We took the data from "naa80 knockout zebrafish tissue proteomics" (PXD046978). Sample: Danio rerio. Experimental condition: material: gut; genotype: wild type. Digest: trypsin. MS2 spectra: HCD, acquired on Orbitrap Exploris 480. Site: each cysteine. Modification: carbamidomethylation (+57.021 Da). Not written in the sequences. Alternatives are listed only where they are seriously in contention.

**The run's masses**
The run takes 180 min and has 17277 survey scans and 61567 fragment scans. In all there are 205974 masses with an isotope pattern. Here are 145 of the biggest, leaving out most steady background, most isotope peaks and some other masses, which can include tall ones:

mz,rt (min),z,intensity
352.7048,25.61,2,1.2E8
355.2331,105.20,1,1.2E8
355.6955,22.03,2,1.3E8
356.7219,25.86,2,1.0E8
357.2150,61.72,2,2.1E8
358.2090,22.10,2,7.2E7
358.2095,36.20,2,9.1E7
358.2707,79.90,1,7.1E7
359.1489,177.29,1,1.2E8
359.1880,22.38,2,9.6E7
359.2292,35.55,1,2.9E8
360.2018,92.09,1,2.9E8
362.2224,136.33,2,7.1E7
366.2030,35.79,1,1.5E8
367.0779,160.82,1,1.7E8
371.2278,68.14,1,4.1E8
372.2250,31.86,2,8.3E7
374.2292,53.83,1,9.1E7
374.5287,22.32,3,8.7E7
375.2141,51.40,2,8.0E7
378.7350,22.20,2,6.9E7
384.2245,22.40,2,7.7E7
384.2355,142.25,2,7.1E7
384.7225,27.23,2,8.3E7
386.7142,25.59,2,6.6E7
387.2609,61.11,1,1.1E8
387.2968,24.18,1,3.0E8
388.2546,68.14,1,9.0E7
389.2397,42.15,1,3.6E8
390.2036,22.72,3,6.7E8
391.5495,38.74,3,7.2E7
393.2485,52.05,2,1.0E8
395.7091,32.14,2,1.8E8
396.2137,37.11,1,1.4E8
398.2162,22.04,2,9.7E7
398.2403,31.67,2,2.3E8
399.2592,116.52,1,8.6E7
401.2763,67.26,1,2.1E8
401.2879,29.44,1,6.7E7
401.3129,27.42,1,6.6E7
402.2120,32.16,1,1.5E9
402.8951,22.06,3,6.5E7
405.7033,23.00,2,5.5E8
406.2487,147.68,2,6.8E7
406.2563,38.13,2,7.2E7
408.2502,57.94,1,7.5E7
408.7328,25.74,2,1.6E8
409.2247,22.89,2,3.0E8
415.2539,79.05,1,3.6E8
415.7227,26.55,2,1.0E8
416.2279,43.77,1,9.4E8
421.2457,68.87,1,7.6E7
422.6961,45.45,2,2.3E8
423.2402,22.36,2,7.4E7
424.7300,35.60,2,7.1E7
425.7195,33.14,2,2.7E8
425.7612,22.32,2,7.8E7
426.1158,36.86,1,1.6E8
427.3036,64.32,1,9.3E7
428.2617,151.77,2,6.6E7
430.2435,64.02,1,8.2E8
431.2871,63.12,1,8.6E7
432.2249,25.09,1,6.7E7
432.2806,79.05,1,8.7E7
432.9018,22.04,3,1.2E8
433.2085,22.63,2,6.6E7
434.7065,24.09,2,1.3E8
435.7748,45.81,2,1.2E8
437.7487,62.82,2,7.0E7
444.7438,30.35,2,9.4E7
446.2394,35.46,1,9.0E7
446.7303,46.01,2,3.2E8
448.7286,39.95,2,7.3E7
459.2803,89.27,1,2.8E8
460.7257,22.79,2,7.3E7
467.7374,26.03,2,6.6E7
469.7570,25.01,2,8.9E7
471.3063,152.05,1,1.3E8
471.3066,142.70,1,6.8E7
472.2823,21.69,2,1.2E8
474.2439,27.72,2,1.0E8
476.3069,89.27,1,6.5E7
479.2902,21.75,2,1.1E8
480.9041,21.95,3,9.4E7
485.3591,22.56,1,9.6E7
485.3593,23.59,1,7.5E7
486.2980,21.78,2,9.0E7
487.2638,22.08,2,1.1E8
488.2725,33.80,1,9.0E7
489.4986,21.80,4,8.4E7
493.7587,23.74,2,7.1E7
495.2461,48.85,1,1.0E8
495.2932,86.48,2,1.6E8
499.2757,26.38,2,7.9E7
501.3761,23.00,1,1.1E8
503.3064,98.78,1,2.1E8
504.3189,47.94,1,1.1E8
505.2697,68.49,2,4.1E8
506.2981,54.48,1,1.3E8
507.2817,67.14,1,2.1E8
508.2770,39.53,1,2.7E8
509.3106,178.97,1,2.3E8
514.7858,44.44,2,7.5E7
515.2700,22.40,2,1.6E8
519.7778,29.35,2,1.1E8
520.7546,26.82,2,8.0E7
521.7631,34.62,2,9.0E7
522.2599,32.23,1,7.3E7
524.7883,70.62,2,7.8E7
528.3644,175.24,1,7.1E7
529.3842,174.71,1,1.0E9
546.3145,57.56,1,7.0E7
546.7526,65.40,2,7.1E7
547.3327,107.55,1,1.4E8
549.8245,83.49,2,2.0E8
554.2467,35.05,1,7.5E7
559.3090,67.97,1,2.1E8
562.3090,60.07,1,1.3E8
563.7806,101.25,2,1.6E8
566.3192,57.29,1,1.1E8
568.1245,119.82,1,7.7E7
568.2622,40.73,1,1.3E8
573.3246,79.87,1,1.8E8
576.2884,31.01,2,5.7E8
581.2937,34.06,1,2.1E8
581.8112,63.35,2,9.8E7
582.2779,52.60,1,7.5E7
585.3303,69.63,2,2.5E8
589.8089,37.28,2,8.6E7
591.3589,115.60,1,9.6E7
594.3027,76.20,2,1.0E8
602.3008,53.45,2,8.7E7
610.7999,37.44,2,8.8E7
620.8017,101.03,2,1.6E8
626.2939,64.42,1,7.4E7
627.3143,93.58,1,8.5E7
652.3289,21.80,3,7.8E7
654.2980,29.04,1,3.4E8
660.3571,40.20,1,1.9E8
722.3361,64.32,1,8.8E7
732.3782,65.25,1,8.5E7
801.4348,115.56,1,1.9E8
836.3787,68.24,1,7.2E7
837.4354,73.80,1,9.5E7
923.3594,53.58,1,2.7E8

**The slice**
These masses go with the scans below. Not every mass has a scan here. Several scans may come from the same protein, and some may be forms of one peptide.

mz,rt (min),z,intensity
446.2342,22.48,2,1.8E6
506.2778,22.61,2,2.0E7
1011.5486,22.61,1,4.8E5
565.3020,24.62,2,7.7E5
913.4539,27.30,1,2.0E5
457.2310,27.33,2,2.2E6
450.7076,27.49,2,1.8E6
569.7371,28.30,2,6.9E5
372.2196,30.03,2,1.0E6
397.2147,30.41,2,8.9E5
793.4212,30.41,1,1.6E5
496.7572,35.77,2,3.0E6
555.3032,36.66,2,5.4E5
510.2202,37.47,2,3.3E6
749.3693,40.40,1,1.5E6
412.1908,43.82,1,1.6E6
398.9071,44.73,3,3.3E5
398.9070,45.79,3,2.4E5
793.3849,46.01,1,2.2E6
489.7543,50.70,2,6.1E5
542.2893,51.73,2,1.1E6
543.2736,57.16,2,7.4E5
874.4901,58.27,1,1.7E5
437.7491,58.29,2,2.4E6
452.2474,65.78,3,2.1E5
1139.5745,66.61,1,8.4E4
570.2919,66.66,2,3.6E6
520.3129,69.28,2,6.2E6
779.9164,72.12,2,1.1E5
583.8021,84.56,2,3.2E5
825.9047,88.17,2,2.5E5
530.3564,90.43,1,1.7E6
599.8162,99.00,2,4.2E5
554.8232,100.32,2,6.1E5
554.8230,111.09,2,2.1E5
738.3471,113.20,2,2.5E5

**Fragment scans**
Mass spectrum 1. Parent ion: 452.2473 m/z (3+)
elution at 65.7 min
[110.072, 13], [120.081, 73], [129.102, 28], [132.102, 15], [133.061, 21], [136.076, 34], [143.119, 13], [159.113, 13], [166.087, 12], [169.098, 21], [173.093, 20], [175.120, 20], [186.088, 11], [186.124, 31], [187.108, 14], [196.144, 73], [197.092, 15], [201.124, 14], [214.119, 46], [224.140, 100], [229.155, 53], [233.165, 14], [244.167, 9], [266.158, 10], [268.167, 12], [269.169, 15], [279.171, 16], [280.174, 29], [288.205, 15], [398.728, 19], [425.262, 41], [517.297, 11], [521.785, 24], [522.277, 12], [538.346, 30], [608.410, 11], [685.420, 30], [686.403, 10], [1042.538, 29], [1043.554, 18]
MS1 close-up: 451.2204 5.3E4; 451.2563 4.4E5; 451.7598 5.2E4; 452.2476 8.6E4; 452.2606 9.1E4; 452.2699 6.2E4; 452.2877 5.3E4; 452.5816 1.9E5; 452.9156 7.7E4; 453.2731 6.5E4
Peptide candidates:
* VNVGGDQFIHLR (very strong, 99%)
From: Cystatin-B (cst14b.1, A0A2R8QDV2)
Fragment annotation: 175.12 (y1 +R), 288.21 (y2 +L), 425.26 (y3 +H), 538.35 (y4 +I), 685.42 (y5 +F), 1042.54 (y9), 521.79 (y9^2), 214.12 (b2 +VN), 398.73 (y6-NH3^2), 197.09 (b2-NH3), 186.12 (a2), 110.07 (immonium H), 120.08 (immonium F)

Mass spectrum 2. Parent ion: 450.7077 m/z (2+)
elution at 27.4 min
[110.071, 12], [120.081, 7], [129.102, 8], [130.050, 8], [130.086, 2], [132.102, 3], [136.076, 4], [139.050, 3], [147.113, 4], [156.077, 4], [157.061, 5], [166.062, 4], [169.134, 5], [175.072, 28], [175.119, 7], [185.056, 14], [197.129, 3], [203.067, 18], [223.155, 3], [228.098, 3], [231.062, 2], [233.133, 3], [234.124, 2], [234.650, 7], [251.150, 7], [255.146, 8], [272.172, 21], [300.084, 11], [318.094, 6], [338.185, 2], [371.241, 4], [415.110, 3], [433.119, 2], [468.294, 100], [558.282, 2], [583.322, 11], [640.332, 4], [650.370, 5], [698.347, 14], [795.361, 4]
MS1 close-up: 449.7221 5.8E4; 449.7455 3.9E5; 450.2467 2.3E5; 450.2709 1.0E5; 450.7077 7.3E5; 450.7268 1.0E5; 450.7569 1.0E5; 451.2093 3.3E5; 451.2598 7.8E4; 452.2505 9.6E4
Peptide candidates:
* DSDDPVPR (very strong, 99%)
From: Glyoxylate reductase/hydroxypyruvate reductase (grhprb, F1QYH7)
Fragment annotation: 175.12 (y1 +R), 272.17 (y2 +P), 371.24 (y3 +V), 468.29 (y4 +P), 234.65 (y4^2), 583.32 (y5 +D), 698.35 (y6 +D), 203.07 (b2 +DS), 318.09 (b3 +D), 433.12 (b4 +D), 255.15 (y2-NH3), 185.06 (b2-H2O), 300.08 (b3-H2O), 415.11 (b4-H2O), 175.07 (a2), 169.13 (internal-PV-CO), 197.13 (internal-PV), 231.06 (internal-DD)

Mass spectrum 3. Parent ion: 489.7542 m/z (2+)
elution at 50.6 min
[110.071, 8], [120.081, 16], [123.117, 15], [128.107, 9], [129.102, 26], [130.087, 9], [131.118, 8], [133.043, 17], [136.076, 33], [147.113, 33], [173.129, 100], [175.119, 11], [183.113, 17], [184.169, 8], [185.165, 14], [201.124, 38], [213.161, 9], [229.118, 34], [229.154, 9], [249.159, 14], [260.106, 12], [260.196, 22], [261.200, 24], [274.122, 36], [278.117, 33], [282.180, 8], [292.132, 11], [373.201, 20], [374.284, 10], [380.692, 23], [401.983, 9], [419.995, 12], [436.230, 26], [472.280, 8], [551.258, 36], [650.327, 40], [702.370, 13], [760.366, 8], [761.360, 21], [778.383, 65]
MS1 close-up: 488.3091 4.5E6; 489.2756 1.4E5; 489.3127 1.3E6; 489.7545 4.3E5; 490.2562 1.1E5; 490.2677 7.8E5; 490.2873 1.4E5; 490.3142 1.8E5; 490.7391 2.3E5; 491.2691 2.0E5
Peptide candidates:
* SIQVDFNR (very strong, 99%)
From: Cytoplasmic aconitate hydratase (aco1, F1QM42)
Fragment annotation: 175.12 (y1 +R), 436.23 (y3 +FN), 551.26 (y4 +D), 650.33 (y5 +V), 778.38 (y6 +Q), 201.12 (b2 +SI), 761.36 (y6-NH3), 380.69 (y6-H2O^2), 183.11 (b2-H2O), 173.13 (a2), 120.08 (immonium F)

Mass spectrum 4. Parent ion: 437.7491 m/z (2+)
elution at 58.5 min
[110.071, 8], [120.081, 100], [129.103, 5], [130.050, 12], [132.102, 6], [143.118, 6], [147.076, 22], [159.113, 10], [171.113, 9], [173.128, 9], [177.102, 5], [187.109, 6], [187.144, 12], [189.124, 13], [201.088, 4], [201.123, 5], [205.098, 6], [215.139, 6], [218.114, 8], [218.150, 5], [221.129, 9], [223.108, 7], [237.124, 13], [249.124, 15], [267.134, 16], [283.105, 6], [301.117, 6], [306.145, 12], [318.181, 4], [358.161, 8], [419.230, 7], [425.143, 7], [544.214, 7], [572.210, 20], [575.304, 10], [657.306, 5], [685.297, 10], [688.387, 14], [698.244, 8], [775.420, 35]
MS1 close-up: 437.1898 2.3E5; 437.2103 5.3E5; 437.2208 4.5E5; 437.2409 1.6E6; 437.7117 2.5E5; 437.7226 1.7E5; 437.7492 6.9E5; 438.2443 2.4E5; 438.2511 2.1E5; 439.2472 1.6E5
Peptide candidates:
* VSLDELAK (very strong, 98%)
From: Glyoxylate reductase/hydroxypyruvate reductase (grhprb, F1QYH7)
Fragment annotation: 218.15 (y2 +AK), 575.30 (y5 +DEL), 688.39 (y6 +L), 775.42 (y7 +S), 187.11 (b2 +VS), 129.10 (y1-H2O), 201.12 (y2-NH3), 159.11 (a2)

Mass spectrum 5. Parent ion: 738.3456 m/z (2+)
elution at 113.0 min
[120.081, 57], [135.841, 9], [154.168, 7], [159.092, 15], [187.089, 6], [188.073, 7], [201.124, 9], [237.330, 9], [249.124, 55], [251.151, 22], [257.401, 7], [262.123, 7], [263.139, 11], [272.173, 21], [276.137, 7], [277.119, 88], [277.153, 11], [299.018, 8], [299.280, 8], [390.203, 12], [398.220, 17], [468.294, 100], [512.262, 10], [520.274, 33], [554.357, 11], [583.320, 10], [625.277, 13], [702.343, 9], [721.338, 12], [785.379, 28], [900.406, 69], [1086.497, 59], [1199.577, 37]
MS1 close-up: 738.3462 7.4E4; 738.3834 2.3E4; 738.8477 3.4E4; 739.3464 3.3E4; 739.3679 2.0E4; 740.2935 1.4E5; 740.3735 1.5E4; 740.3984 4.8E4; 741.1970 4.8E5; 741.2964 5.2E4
Compared with scan 2, this peptide measures about 575.28 Da heavier. Recurring here: that scan's y2, y4 and y5.
Peptide candidates:
* FELWDSDDPVPR (very strong, 99%)
From: Glyoxylate reductase/hydroxypyruvate reductase (grhprb, F1QYH7)
Fragment annotation: 272.17 (y2 +PR), 468.29 (y4 +PV), 583.32 (y5 +D), 785.38 (y7 +SD), 900.41 (y8 +D), 1086.50 (y9 +W), 1199.58 (y10 +L), 277.12 (b2 +FE), 390.20 (b3 +L), 249.12 (a2), 120.08 (immonium F), 159.09 (immonium W)

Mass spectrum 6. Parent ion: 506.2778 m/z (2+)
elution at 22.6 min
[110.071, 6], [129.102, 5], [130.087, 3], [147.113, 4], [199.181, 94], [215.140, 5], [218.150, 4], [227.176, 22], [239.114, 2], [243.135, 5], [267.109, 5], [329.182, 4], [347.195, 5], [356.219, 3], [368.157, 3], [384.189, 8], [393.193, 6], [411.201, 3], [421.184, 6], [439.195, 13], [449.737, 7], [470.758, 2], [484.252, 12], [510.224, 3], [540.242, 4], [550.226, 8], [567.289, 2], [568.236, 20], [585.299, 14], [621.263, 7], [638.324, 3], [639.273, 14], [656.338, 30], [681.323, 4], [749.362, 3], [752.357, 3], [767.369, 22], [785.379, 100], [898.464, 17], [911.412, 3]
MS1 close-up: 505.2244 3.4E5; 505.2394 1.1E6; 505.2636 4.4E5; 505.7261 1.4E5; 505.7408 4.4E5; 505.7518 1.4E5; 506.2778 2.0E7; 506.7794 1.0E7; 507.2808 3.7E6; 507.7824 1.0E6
Peptide candidates:
* LIEATHEAK (very strong, 99%)
From: Glyoxylate reductase/hydroxypyruvate reductase (grhprb, F1QYH7)
Fragment annotation: 147.11 (y1 +K), 218.15 (y2 +A), 347.20 (y3 +E), 484.25 (y4 +H), 585.30 (y5 +T), 656.34 (y6 +A), 785.38 (y7 +E), 393.19 (y7^2), 898.46 (y8 +I), 449.74 (y8^2), 227.18 (b2 +LI), 356.22 (b3 +E), 129.10 (y1-H2O), 130.09 (y1-NH3), 329.18 (y3-H2O), 567.29 (y5-H2O), 638.32 (y6-H2O), 767.37 (y7-H2O), 384.19 (y7-H2O^2), 199.18 (a2), 215.14 (internal-IE-CO), 239.11 (internal-TH), 243.14 (internal-IE), 267.11 (internal-HE), 368.16 (internal-THE), 439.20 (internal-EATH), 110.07 (immonium H)

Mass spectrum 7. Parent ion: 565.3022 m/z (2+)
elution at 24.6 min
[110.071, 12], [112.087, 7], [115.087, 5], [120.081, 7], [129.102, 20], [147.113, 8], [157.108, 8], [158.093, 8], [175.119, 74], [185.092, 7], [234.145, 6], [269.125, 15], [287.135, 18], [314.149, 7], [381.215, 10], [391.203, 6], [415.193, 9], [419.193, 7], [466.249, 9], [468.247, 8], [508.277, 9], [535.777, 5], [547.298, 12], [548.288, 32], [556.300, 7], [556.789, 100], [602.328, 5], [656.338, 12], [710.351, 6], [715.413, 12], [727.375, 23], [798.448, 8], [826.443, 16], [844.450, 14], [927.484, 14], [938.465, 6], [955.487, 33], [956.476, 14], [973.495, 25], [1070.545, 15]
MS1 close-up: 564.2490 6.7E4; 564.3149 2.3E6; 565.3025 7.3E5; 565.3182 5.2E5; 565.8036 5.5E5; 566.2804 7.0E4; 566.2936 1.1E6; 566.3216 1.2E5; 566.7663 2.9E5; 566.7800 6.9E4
Peptide candidates:
* REEIQAVER (very strong, 99%)
From: Cytoplasmic aconitate hydratase (aco1, F1QM42)
Fragment annotation: 175.12 (y1 +R), 602.33 (y5), 715.41 (y6 +I), 844.45 (y7 +E), 973.50 (y8 +E), 415.19 (b3 +REE), 656.34 (b5 +IQ), 727.38 (b6 +A), 826.44 (b7 +V), 955.49 (b8 +E), 157.11 (y1-H2O), 158.09 (y1-NH3), 287.14 (y2-NH3), 956.48 (y8-NH3), 269.13 (b2-NH3), 710.35 (b6-NH3), 938.47 (b8-NH3), 798.45 (a7), 556.30 (parent-H2O^2), 556.79 (parent-NH3^2), 112.09 (immonium R-NH3)

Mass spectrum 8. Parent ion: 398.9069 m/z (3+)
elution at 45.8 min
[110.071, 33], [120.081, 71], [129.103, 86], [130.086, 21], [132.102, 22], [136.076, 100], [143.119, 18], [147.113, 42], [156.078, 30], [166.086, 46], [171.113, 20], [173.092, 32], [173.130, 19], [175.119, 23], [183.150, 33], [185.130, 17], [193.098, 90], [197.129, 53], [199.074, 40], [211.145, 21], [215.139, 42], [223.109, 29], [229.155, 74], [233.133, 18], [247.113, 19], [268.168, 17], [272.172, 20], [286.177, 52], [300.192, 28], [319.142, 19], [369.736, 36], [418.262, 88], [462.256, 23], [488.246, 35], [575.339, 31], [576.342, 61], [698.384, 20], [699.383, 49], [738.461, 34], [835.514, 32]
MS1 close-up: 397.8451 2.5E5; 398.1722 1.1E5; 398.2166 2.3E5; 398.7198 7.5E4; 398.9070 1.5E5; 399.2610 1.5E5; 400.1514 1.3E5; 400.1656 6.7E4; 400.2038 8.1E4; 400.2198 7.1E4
Peptide candidates:
* VM(+15.99)IPPQLKPR (very strong, 99%)
From: Cytoplasmic aconitate hydratase (aco1, F1QM42)
Fragment annotation: 175.12 (y1 +R), 272.17 (y2 +P), 738.46 (y6), 369.74 (y6^2), 835.51 (y7 +P), 418.26 (y7^2), 247.11 (b2 +VM(+15.99))

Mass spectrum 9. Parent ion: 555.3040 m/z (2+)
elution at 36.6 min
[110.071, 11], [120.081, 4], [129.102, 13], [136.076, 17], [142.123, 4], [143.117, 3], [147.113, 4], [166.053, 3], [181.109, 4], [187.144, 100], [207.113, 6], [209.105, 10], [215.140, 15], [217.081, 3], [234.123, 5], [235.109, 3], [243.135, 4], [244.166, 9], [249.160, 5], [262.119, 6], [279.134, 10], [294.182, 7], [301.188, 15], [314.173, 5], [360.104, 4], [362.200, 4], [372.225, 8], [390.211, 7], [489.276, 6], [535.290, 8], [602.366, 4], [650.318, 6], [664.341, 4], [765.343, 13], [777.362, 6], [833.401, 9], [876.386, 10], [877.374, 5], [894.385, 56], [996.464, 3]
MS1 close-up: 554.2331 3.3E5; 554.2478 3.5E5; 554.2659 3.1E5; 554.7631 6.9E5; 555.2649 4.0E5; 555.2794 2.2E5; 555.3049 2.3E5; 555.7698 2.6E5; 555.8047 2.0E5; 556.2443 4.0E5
Peptide candidates: unidentified

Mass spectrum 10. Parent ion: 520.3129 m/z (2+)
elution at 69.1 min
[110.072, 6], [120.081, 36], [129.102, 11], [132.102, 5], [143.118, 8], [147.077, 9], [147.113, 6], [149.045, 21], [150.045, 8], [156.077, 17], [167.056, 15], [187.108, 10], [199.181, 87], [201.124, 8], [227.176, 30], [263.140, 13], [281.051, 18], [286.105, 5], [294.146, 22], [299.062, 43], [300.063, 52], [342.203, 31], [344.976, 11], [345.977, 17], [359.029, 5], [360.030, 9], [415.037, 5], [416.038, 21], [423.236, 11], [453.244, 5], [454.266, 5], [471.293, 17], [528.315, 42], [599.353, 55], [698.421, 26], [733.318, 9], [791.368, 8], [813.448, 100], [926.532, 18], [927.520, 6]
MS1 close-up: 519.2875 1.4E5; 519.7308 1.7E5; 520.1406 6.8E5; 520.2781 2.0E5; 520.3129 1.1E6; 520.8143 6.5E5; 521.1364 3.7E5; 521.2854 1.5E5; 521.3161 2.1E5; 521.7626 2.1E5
Peptide candidates:
* LLDVAGPNLK (very strong, 99%)
From: Glyoxylate reductase/hydroxypyruvate reductase (grhprb, F1QYH7)
Fragment annotation: 147.11 (y1 +K), 471.29 (y4 +PNL), 528.32 (y5 +G), 599.35 (y6 +A), 698.42 (y7 +V), 813.45 (y8 +D), 926.53 (y9 +L), 227.18 (b2 +LL), 342.20 (b3 +D), 129.10 (y1-H2O), 454.27 (y4-NH3), 199.18 (a2)

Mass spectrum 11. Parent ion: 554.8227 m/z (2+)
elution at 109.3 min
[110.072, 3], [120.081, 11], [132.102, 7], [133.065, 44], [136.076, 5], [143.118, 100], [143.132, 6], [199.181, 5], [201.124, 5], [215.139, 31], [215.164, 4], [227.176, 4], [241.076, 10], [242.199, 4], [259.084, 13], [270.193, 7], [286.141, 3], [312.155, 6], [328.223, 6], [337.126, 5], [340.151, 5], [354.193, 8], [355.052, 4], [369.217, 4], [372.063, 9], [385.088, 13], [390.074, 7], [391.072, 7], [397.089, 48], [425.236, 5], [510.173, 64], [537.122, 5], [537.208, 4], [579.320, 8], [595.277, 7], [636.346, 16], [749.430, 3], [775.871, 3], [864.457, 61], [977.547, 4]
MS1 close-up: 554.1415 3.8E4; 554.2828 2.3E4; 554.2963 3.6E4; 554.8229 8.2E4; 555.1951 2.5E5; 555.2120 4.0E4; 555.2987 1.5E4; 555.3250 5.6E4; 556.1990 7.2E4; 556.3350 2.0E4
Peptide candidates:
* RIPPDGLDIL (very strong, 99%)
From: Glyoxylate reductase/hydroxypyruvate reductase (grhprb, F1QYH7)
Fragment annotation: 132.10 (y1 +L), 270.19 (b2 +RI), 579.32 (b5 +PPD), 636.35 (b6 +G), 749.43 (b7 +L), 864.46 (b8 +D), 977.55 (b9 +I), 227.18 (y2-H2O), 242.20 (a2)

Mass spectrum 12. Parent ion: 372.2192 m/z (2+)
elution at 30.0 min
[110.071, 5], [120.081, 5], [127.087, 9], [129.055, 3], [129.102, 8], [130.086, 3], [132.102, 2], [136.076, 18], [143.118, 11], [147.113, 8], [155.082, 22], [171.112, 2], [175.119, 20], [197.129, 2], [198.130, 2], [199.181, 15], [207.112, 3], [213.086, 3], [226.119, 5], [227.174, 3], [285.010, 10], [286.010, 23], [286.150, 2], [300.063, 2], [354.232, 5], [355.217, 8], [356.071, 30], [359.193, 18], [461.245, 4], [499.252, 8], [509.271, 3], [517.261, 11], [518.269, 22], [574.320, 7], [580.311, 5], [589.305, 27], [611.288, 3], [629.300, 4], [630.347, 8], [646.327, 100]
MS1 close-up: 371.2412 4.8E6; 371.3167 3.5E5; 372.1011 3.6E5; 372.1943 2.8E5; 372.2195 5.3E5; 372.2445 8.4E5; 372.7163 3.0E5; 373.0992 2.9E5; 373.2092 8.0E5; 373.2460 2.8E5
Peptide candidates:
* LLGTPDK (strong, 95%)
From: Cytoplasmic aconitate hydratase (aco1, F1QM42)
Fragment annotation: 147.11 (y1 +K), 359.19 (y3 +PD), 517.26 (y5 +GT), 630.35 (y6 +L), 227.17 (b2 +LL), 129.10 (y1-H2O), 130.09 (y1-NH3), 499.25 (y5-H2O), 199.18 (a2)

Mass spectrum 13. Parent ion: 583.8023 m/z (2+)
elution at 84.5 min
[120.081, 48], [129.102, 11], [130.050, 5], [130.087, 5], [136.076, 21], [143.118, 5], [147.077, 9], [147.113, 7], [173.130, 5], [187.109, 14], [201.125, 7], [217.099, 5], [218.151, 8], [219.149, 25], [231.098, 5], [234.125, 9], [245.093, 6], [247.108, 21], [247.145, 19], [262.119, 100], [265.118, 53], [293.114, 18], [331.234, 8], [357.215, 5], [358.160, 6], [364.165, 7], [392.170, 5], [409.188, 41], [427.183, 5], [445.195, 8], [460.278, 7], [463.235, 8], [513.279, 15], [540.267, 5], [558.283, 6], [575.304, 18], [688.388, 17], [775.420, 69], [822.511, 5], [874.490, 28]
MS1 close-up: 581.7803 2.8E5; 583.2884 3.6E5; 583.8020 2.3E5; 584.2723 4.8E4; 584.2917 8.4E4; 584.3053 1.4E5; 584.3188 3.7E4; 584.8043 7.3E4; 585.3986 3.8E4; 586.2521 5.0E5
Against scan 4, this peptide measures about 292.11 Da heavier. Shared peaks include that scan's y2, y5, y6 and y7.
Peptide candidates:
* EYVSLDELAK (very strong, 99%)
From: Glyoxylate reductase/hydroxypyruvate reductase (grhprb, F1QYH7)
Fragment annotation: 147.11 (y1 +K), 218.15 (y2 +A), 331.23 (y3 +L), 460.28 (y4 +E), 575.30 (y5 +D), 688.39 (y6 +L), 775.42 (y7 +S), 874.49 (y8 +V), 293.11 (b2 +EY), 129.10 (y1-H2O), 130.09 (y1-NH3), 201.13 (y2-NH3), 558.28 (y5-NH3), 265.12 (a2), 187.11 (internal-VS), 358.16 (internal-LDE), 445.20 (internal-SLDE), 136.08 (immonium Y)

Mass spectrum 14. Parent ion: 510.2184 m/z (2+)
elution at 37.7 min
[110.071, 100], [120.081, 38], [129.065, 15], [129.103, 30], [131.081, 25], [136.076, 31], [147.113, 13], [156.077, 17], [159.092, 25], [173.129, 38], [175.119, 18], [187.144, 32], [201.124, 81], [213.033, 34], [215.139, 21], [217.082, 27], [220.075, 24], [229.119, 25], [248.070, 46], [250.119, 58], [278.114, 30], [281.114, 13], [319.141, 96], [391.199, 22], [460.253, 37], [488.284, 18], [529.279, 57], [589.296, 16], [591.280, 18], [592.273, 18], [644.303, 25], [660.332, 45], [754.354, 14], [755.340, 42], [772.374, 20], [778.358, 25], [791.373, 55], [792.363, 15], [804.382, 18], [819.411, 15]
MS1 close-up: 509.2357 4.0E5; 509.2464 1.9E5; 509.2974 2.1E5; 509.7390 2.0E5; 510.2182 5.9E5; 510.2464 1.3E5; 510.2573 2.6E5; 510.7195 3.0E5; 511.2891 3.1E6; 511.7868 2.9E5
Peptide candidates:
* SCQDPIHY (very strong, 99%)
From: Cystatin-B (cst14b.1, A0A2R8QDV2)
Fragment annotation: 319.14 (y2 +HY), 529.28 (y4 +PI), 644.30 (y5 +D), 248.07 (b2 +SC), 754.35 (y6-H2O), 755.34 (y6-NH3), 220.08 (a2), 110.07 (immonium H), 136.08 (immonium Y)

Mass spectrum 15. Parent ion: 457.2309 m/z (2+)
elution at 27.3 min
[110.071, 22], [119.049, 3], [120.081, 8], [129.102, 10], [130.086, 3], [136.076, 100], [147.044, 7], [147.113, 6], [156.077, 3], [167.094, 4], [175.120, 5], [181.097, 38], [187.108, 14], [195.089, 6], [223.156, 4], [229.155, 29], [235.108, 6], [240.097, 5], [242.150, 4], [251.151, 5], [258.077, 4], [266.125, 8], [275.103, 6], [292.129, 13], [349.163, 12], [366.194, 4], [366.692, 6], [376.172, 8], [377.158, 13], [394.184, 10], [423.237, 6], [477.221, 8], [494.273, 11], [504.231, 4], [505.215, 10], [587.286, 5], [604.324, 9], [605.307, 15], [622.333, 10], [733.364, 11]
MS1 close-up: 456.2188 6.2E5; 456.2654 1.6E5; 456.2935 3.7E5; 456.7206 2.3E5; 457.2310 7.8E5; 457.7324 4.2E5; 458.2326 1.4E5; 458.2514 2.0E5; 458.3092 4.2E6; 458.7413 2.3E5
Peptide candidates:
* YQQAGHPL (very strong, 99%)
From: Cytoplasmic aconitate hydratase (aco1, F1QM42)
Fragment annotation: 229.16 (y2 +PL), 423.24 (y4 +GH), 494.27 (y5 +A), 622.33 (y6 +Q), 292.13 (b2 +YQ), 605.31 (y6-NH3), 733.36 (y7-NH3), 275.10 (b2-NH3), 167.09 (internal-GH-CO), 195.09 (internal-GH), 266.13 (internal-AGH), 394.18 (internal-QAGH), 110.07 (immonium H), 136.08 (immonium Y)

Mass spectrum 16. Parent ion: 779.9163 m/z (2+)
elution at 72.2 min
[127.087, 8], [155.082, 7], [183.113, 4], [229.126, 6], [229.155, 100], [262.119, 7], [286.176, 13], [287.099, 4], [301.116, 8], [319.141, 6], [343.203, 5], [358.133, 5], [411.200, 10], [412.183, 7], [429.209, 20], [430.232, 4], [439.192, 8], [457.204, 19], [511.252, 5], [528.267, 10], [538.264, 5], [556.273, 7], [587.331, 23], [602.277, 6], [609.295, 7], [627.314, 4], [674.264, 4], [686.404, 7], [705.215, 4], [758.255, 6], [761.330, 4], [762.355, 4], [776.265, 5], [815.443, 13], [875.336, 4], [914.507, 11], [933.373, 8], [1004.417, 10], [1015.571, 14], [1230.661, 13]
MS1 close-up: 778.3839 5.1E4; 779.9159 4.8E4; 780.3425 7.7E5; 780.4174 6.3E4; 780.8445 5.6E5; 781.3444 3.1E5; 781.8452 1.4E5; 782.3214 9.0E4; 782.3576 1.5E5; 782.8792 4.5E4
Peptide candidates:
* VTQSQTVEVPFRPA (very strong, 99%)
From: Cytoplasmic aconitate hydratase (aco1, F1QM42)
Fragment annotation: 343.20 (y3 +RPA), 587.33 (y5 +PF), 686.40 (y6 +V), 815.44 (y7 +E), 914.51 (y8 +V), 1015.57 (y9 +T), 1230.66 (y11 +SQ), 183.11 (b2-H2O), 627.31 (b6-H2O)

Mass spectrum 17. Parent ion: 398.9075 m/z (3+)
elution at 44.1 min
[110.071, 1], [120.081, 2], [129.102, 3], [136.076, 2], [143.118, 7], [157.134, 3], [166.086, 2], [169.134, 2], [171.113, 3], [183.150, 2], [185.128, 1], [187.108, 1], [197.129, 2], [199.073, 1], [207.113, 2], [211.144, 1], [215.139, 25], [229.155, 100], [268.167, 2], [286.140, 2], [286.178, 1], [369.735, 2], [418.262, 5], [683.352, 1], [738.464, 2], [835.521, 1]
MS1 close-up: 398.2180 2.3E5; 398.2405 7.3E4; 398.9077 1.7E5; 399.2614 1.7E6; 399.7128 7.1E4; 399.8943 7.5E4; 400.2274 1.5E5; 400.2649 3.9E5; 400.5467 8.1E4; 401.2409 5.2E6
Peptide candidates: none found

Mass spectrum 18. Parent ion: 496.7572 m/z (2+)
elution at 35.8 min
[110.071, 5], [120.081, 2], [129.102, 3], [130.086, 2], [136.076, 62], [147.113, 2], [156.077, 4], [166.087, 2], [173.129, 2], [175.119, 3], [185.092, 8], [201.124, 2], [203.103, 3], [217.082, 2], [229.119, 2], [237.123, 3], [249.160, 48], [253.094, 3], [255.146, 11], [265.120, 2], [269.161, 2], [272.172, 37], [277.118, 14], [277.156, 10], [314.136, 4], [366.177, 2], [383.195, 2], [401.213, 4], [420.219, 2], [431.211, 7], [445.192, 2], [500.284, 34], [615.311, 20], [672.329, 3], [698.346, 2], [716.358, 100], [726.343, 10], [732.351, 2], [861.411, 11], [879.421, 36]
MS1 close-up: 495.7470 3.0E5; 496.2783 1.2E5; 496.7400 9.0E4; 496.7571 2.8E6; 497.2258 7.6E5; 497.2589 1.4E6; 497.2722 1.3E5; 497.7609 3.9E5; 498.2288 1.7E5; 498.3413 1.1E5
Peptide candidates:
* IYTDVEPR (very strong, 99%)
From: Glyoxylate reductase/hydroxypyruvate reductase (grhprb, F1QYH7)
Fragment annotation: 175.12 (y1 +R), 272.17 (y2 +P), 401.21 (y3 +E), 500.28 (y4 +V), 615.31 (y5 +D), 716.36 (y6 +T), 879.42 (y7 +Y), 277.16 (b2 +IY), 255.15 (y2-NH3), 698.35 (y6-H2O), 861.41 (y7-H2O), 431.21 (y7-H2O^2), 249.16 (a2), 201.12 (internal-VE-CO), 217.08 (internal-TD), 229.12 (internal-VE), 237.12 (internal-YT-CO), 265.12 (internal-YT), 445.19 (internal-TDVE), 136.08 (immonium Y)

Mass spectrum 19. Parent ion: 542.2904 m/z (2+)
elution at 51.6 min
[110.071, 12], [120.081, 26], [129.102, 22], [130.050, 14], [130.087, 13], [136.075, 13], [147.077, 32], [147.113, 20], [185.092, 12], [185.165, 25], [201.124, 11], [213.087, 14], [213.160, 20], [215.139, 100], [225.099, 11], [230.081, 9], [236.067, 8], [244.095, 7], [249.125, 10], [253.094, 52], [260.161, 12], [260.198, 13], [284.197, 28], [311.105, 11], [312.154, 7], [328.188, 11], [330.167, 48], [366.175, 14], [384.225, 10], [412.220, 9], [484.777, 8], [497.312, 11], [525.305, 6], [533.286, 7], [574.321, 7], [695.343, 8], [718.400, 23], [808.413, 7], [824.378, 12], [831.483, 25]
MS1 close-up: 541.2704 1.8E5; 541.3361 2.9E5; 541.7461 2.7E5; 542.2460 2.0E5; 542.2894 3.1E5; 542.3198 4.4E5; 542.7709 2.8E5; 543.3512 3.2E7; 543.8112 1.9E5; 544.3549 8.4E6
Peptide candidates:
* DHLSLEELK (very strong, 99%)
From: Glyoxylate reductase/hydroxypyruvate reductase (grhprb, F1QYH7)
Fragment annotation: 147.11 (y1 +K), 260.20 (y2 +L), 718.40 (y6), 831.48 (y7 +L), 484.78 (y8^2 +H), 253.09 (b2 +DH), 366.18 (b3 +L), 695.34 (b6 +SLE), 824.38 (b7 +E), 129.10 (y1-H2O), 130.09 (y1-NH3), 225.10 (a2), 533.29 (parent-H2O^2), 312.15 (internal-SLE-H2O), 330.17 (internal-SLE), 110.07 (immonium H)

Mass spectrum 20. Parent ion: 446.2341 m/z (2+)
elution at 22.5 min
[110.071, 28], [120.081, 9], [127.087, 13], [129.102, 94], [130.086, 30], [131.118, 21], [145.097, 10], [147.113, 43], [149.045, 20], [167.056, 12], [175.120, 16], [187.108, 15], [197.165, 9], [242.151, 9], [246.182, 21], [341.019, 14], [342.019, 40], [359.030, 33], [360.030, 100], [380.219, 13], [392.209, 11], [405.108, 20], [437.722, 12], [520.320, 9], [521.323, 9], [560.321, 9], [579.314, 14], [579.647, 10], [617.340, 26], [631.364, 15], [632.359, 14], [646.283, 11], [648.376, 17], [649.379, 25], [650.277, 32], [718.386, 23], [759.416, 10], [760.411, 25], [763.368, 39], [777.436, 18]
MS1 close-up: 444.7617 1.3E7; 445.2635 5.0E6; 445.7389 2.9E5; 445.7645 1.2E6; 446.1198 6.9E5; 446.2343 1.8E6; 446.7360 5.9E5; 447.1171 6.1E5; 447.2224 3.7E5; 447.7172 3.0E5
Peptide candidates:
* KICDEVK (very strong, 98%)
From: Cystatin-B (cst14b.1, A0A2R8QDV2)
Fragment annotation: 147.11 (y1 +K), 246.18 (y2 +V), 650.28 (y5 +CDE), 763.37 (y6 +I), 646.28 (b5), 129.10 (y1-H2O), 130.09 (y1-NH3), 437.72 (parent-NH3^2), 405.11 (internal-CDE)

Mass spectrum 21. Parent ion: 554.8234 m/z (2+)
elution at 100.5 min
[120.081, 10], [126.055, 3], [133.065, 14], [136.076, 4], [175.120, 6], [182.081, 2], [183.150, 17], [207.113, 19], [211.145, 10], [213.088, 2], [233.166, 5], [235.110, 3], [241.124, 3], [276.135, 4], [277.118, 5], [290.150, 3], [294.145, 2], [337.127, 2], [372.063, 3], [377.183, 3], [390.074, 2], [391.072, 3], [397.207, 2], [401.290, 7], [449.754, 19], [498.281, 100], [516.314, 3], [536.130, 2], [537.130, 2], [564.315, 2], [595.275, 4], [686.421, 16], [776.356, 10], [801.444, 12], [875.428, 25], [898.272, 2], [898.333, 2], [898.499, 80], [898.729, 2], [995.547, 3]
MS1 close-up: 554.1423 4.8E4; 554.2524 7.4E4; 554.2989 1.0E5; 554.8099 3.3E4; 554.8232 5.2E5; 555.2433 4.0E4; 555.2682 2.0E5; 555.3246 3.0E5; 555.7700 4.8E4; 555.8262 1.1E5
Peptide candidates:
* IPPDGLDILR (very strong, 99%)
From: Glyoxylate reductase/hydroxypyruvate reductase (grhprb, F1QYH7)
Fragment annotation: 175.12 (y1 +R), 401.29 (y3 +IL), 516.31 (y4 +D), 686.42 (y6 +GL), 801.44 (y7 +D), 898.50 (y8 +P), 449.75 (y8^2), 995.55 (y9 +P), 498.28 (y9^2), 211.15 (b2 +IP), 183.15 (a2), 213.09 (internal-PD), 595.28 (internal-PPDGLD)

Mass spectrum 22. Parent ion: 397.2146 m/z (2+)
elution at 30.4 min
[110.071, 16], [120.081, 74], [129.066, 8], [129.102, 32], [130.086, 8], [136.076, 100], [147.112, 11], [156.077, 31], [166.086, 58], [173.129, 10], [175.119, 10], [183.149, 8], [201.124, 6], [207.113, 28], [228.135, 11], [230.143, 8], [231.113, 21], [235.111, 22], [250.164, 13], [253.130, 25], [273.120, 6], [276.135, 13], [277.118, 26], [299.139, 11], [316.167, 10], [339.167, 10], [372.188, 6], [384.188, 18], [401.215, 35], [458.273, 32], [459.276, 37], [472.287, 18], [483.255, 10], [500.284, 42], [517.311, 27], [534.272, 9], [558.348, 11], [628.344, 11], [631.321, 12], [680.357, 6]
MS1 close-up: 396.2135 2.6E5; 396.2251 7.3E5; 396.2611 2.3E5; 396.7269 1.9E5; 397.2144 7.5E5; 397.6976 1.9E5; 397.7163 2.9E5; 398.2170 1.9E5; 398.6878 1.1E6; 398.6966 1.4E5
Peptide candidates:
* KSGQVQF (strong, 90%)
From: Glyoxylate reductase/hydroxypyruvate reductase (grhprb, F1QYH7)
Fragment annotation: 166.09 (y1 +F), 401.22 (b4), 500.28 (b5 +V), 628.34 (b6 +Q), 276.14 (y2-H2O), 277.12 (y2-NH3), 384.19 (b4-NH3), 483.26 (b5-NH3), 472.29 (a5), 273.12 (internal-SGQ), 372.19 (internal-SGQV), 120.08 (immonium F)

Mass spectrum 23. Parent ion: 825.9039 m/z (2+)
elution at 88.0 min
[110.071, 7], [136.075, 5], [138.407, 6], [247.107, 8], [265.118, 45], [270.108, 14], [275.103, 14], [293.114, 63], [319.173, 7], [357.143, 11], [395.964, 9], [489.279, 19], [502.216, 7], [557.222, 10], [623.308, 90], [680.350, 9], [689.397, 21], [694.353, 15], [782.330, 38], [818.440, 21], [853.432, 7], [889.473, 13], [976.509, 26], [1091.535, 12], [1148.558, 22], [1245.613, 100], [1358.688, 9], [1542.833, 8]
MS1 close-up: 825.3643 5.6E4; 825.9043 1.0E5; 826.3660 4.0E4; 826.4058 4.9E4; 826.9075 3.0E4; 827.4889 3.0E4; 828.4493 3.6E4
Peptide candidates:
* EYLPGDSAESLGLSGR (very strong, 99%)
From: Cytoplasmic aconitate hydratase (aco1, F1QM42)
Fragment annotation: 319.17 (y3 +SGR), 489.28 (y5 +GL), 689.40 (y7 +SL), 818.44 (y8 +E), 889.47 (y9 +A), 976.51 (y10 +S), 1091.54 (y11 +D), 1148.56 (y12 +G), 1245.61 (y13 +P), 623.31 (y13^2), 1358.69 (y14 +L), 293.11 (b2 +EY), 275.10 (b2-H2O), 265.12 (a2), 270.11 (internal-PGD), 357.14 (internal-PGDS), 557.22 (internal-PGDSAE), 136.08 (immonium Y)

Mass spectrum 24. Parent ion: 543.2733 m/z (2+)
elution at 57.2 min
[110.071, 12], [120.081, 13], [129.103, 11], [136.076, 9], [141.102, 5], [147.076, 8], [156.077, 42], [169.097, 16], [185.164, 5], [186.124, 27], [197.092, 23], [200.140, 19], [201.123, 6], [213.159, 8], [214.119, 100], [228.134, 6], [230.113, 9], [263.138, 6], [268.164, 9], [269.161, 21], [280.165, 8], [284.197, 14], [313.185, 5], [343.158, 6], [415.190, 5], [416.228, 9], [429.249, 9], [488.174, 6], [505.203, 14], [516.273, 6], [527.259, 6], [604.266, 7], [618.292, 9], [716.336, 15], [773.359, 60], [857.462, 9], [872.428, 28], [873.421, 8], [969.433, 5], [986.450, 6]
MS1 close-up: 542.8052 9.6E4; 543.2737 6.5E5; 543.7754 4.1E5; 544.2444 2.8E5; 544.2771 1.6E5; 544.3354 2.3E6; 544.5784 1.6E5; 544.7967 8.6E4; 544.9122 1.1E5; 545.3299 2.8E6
Compared with scan 1, this peptide measures about 269.19 Da lighter. The peaks in common include scan 1's b2. Moved by the same mass: that scan's y3 to 156.08 (y1 here), y4 to 269.16 (y2 here), y5 to 416.23 (y3 here), y9 to 773.36 (y7 here).
Peptide candidates:
* VNVGGDQFIH (very strong, 99%)
From: Cystatin-B (cst14b.1, A0A2R8QDV2)
Fragment annotation: 156.08 (y1 +H), 269.16 (y2 +I), 416.23 (y3 +F), 716.34 (y6 +GDQ), 773.36 (y7 +G), 872.43 (y8 +V), 214.12 (b2 +VN), 313.19 (b3 +V), 527.26 (y4-NH3), 197.09 (b2-NH3), 186.12 (a2), 110.07 (immonium H), 120.08 (immonium F)

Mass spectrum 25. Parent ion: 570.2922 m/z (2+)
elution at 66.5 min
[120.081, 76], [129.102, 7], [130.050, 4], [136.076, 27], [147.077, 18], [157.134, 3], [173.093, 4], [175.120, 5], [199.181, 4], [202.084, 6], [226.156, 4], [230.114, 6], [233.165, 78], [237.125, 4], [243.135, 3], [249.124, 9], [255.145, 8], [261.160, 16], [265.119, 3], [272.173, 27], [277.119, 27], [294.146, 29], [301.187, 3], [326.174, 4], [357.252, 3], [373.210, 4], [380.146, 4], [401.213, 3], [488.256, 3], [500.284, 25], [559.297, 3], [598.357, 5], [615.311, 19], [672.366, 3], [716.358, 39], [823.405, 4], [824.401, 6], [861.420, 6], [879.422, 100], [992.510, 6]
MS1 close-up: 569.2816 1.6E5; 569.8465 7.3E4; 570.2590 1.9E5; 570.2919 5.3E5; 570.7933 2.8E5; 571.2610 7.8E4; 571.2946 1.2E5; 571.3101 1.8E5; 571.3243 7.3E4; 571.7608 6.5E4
Against scan 18, the neutral mass is about 147.07 Da heavier. The peaks in common include scan 18's y1, y2, y3, y4, y5, y6 and y7.
Peptide candidates:
* FIYTDVEPR (very strong, 99%)
From: Glyoxylate reductase/hydroxypyruvate reductase (grhprb, F1QYH7)
Fragment annotation: 175.12 (y1 +R), 272.17 (y2 +P), 401.21 (y3 +E), 500.28 (y4 +V), 615.31 (y5 +D), 716.36 (y6 +T), 879.42 (y7 +Y), 992.51 (y8 +I), 261.16 (b2 +FI), 255.15 (y2-NH3), 861.42 (y7-H2O), 233.17 (a2), 237.13 (internal-YT-CO), 265.12 (internal-YT), 326.17 (internal-VEP), 380.15 (internal-YTD), 120.08 (immonium F), 136.08 (immonium Y)

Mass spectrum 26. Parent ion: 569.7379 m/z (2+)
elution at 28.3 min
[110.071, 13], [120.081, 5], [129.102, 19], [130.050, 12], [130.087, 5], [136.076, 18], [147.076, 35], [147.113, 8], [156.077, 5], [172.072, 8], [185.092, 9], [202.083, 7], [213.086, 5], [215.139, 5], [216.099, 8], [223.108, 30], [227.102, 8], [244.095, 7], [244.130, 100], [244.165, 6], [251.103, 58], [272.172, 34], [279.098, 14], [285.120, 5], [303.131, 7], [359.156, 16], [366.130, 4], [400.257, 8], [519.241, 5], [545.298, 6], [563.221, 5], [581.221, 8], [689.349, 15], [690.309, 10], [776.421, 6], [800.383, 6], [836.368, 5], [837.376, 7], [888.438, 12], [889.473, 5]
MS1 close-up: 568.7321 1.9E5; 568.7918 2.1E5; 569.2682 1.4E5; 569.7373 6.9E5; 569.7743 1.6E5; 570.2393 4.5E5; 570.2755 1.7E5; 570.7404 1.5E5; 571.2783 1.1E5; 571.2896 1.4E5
Peptide candidates:
* DYSNTAQDPQ (very strong, 99%)
From: Cytoplasmic aconitate hydratase (aco1, F1QM42)
Fragment annotation: 147.08 (y1 +Q), 244.13 (y2 +P), 359.16 (y3 +D), 279.10 (b2 +DY), 366.13 (b3 +S), 581.22 (b5 +NT), 130.05 (y1-NH3), 227.10 (y2-NH3), 251.10 (a2), 185.09 (internal-DP-CO), 202.08 (internal-SN), 213.09 (internal-DP), 216.10 (internal-NT), 244.10 (internal-QD), 285.12 (internal-SNT-H2O), 303.13 (internal-SNT), 136.08 (immonium Y)

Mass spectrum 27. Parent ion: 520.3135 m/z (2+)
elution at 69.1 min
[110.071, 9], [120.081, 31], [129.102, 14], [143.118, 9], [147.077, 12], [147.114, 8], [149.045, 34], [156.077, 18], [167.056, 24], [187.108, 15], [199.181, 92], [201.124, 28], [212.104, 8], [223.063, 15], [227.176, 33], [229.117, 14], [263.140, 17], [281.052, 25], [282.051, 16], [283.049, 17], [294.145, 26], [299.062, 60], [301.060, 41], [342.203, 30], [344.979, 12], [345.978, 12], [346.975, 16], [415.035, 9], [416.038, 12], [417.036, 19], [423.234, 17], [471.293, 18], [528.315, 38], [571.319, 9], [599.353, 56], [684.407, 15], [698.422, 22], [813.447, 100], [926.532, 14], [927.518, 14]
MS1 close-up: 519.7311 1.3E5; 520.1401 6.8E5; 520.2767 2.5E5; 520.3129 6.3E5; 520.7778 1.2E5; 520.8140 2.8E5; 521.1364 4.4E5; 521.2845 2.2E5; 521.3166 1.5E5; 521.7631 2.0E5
Same precursor as scan 10 and at about the same time. Shared peaks include scan 10's b3, y1, y4, y5, y6, y7, y8 and y9.
Peptide candidates:
* LLDVAGPNLK (very strong, 99%)
From: Glyoxylate reductase/hydroxypyruvate reductase (grhprb, F1QYH7)
Fragment annotation: 147.11 (y1 +K), 471.29 (y4 +PNL), 528.32 (y5 +G), 599.35 (y6 +A), 698.42 (y7 +V), 813.45 (y8 +D), 926.53 (y9 +L), 227.18 (b2 +LL), 342.20 (b3 +D), 129.10 (y1-H2O), 199.18 (a2), 201.12 (internal-LD-CO), 212.10 (internal-PN), 229.12 (internal-LD)

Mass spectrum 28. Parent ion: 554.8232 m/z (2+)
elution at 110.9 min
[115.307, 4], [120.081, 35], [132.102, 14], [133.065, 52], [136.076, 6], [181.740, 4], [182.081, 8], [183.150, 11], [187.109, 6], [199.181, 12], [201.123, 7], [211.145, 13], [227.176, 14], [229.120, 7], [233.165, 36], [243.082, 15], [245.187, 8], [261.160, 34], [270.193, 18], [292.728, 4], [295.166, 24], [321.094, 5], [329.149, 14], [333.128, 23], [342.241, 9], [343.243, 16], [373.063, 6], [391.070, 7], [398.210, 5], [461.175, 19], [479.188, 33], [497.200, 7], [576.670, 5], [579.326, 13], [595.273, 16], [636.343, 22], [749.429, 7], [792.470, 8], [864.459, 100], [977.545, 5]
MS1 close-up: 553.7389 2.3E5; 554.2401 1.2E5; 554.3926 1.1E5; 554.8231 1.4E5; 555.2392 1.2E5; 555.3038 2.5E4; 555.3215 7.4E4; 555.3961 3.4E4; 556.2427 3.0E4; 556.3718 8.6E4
The same precursor as scan 11, but 2 min later. Recurring here: that scan's b2, b5, b6, b7, b8, b9 and y1.
Peptide candidates:
* RIPPDGLDIL (very strong, 99%)
From: Glyoxylate reductase/hydroxypyruvate reductase (grhprb, F1QYH7)
Fragment annotation: 132.10 (y1 +L), 245.19 (y2 +I), 270.19 (b2 +RI), 579.33 (b5 +PPD), 636.34 (b6 +G), 749.43 (b7 +L), 864.46 (b8 +D), 977.55 (b9 +I), 227.18 (y2-H2O), 595.27 (internal-PPDGLD)

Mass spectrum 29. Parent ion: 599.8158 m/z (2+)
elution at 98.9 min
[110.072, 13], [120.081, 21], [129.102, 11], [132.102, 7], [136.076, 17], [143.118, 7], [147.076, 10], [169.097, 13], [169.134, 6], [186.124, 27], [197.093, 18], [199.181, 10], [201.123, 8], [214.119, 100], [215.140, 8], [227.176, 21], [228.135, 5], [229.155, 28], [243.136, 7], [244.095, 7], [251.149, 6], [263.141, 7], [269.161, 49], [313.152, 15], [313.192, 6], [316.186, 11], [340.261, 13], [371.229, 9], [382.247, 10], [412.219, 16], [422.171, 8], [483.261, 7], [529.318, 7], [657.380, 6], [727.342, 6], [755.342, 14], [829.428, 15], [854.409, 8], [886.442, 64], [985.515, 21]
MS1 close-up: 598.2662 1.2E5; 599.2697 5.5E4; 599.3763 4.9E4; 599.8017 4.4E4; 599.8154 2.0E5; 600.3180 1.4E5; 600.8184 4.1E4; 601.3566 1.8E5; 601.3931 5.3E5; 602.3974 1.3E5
Compared with scan 24, the neutral mass is about 113.09 Da heavier. The peaks in common include scan 24's b2 and b3. Shifted by that mass: that scan's y1 to 269.16 (y2 here), y2 to 382.25 (y3 here), y3 to 529.32 (y4 here), y6 to 829.43 (y7 here), y7 to 886.44 (y8 here).
Peptide candidates:
* VNVGGDQFIHL (very strong, 99%)
From: Cystatin-B (cst14b.1, A0A2R8QDV2)
Fragment annotation: 132.10 (y1 +L), 269.16 (y2 +H), 382.25 (y3 +I), 529.32 (y4 +F), 657.38 (y5 +Q), 829.43 (y7 +GD), 886.44 (y8 +G), 985.52 (y9 +V), 214.12 (b2 +VN), 313.19 (b3 +V), 251.15 (y2-H2O), 197.09 (b2-NH3), 186.12 (a2), 244.10 (internal-DQ), 110.07 (immonium H), 120.08 (immonium F)

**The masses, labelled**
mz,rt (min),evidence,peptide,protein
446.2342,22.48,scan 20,KICDEVK,cst14b.1
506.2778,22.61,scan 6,LIEATHEAK,grhprb
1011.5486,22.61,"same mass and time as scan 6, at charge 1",LIEATHEAK,grhprb
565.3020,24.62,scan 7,REEIQAVER,aco1
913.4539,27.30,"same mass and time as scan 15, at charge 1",YQQAGHPL,aco1
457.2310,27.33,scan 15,YQQAGHPL,aco1
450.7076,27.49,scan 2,DSDDPVPR,grhprb
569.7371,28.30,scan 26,DYSNTAQDPQ,aco1
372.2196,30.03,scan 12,LLGTPDK,aco1
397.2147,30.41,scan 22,KSGQVQF,grhprb
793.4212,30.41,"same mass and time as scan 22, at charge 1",KSGQVQF,grhprb
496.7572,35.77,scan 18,IYTDVEPR,grhprb
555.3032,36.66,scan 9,unknown,-
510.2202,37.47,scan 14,SCQDPIHY,cst14b.1
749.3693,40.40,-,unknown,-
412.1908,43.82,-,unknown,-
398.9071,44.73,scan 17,unknown,-
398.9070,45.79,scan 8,VM(+15.99)IPPQLKPR,aco1
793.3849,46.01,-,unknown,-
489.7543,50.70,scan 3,SIQVDFNR,aco1
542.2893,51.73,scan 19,DHLSLEELK,grhprb
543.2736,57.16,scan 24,VNVGGDQFIH,cst14b.1
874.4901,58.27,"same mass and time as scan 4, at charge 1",VSLDELAK,grhprb
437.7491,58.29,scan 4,VSLDELAK,grhprb
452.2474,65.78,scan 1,VNVGGDQFIHLR,cst14b.1
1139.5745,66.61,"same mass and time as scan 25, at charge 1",FIYTDVEPR,grhprb
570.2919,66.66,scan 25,FIYTDVEPR,grhprb
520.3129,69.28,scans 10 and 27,LLDVAGPNLK,grhprb
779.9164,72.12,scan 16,VTQSQTVEVPFRPA,aco1
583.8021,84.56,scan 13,EYVSLDELAK,grhprb
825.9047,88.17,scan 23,EYLPGDSAESLGLSGR,aco1
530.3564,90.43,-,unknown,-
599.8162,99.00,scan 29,VNVGGDQFIHL,cst14b.1
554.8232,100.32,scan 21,IPPDGLDILR,grhprb
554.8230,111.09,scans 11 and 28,RIPPDGLDIL,grhprb
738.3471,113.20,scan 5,FELWDSDDPVPR,grhprb

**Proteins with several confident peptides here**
- Scans 1, 14, 20, 24 and 29: 5 peptides of Cystatin-B (cst14b.1, A0A2R8QDV2). These scans cover residues 21-27, 60-71 and 93-100 of its 101 residues.
- Scans 2, 4, 5, 6, 10, 11, 13, 18, 19, 21, 22, 25, 27 and 28: 12 peptides of Glyoxylate reductase/hydroxypyruvate reductase (grhprb, F1QYH7). These scans cover residues 37-65, 90-99, 109-117, 159-167, 213-221 and 231-240 of its 361 residues.
- Scans 3, 7, 8, 12, 15, 16, 23 and 26: 8 peptides of Cytoplasmic aconitate hydratase (aco1, F1QM42). These scans cover residues 68-81, 127-134, 247-253, 345-354, 593-601, 759-766, 817-832 and 837-846 of its 890 residues.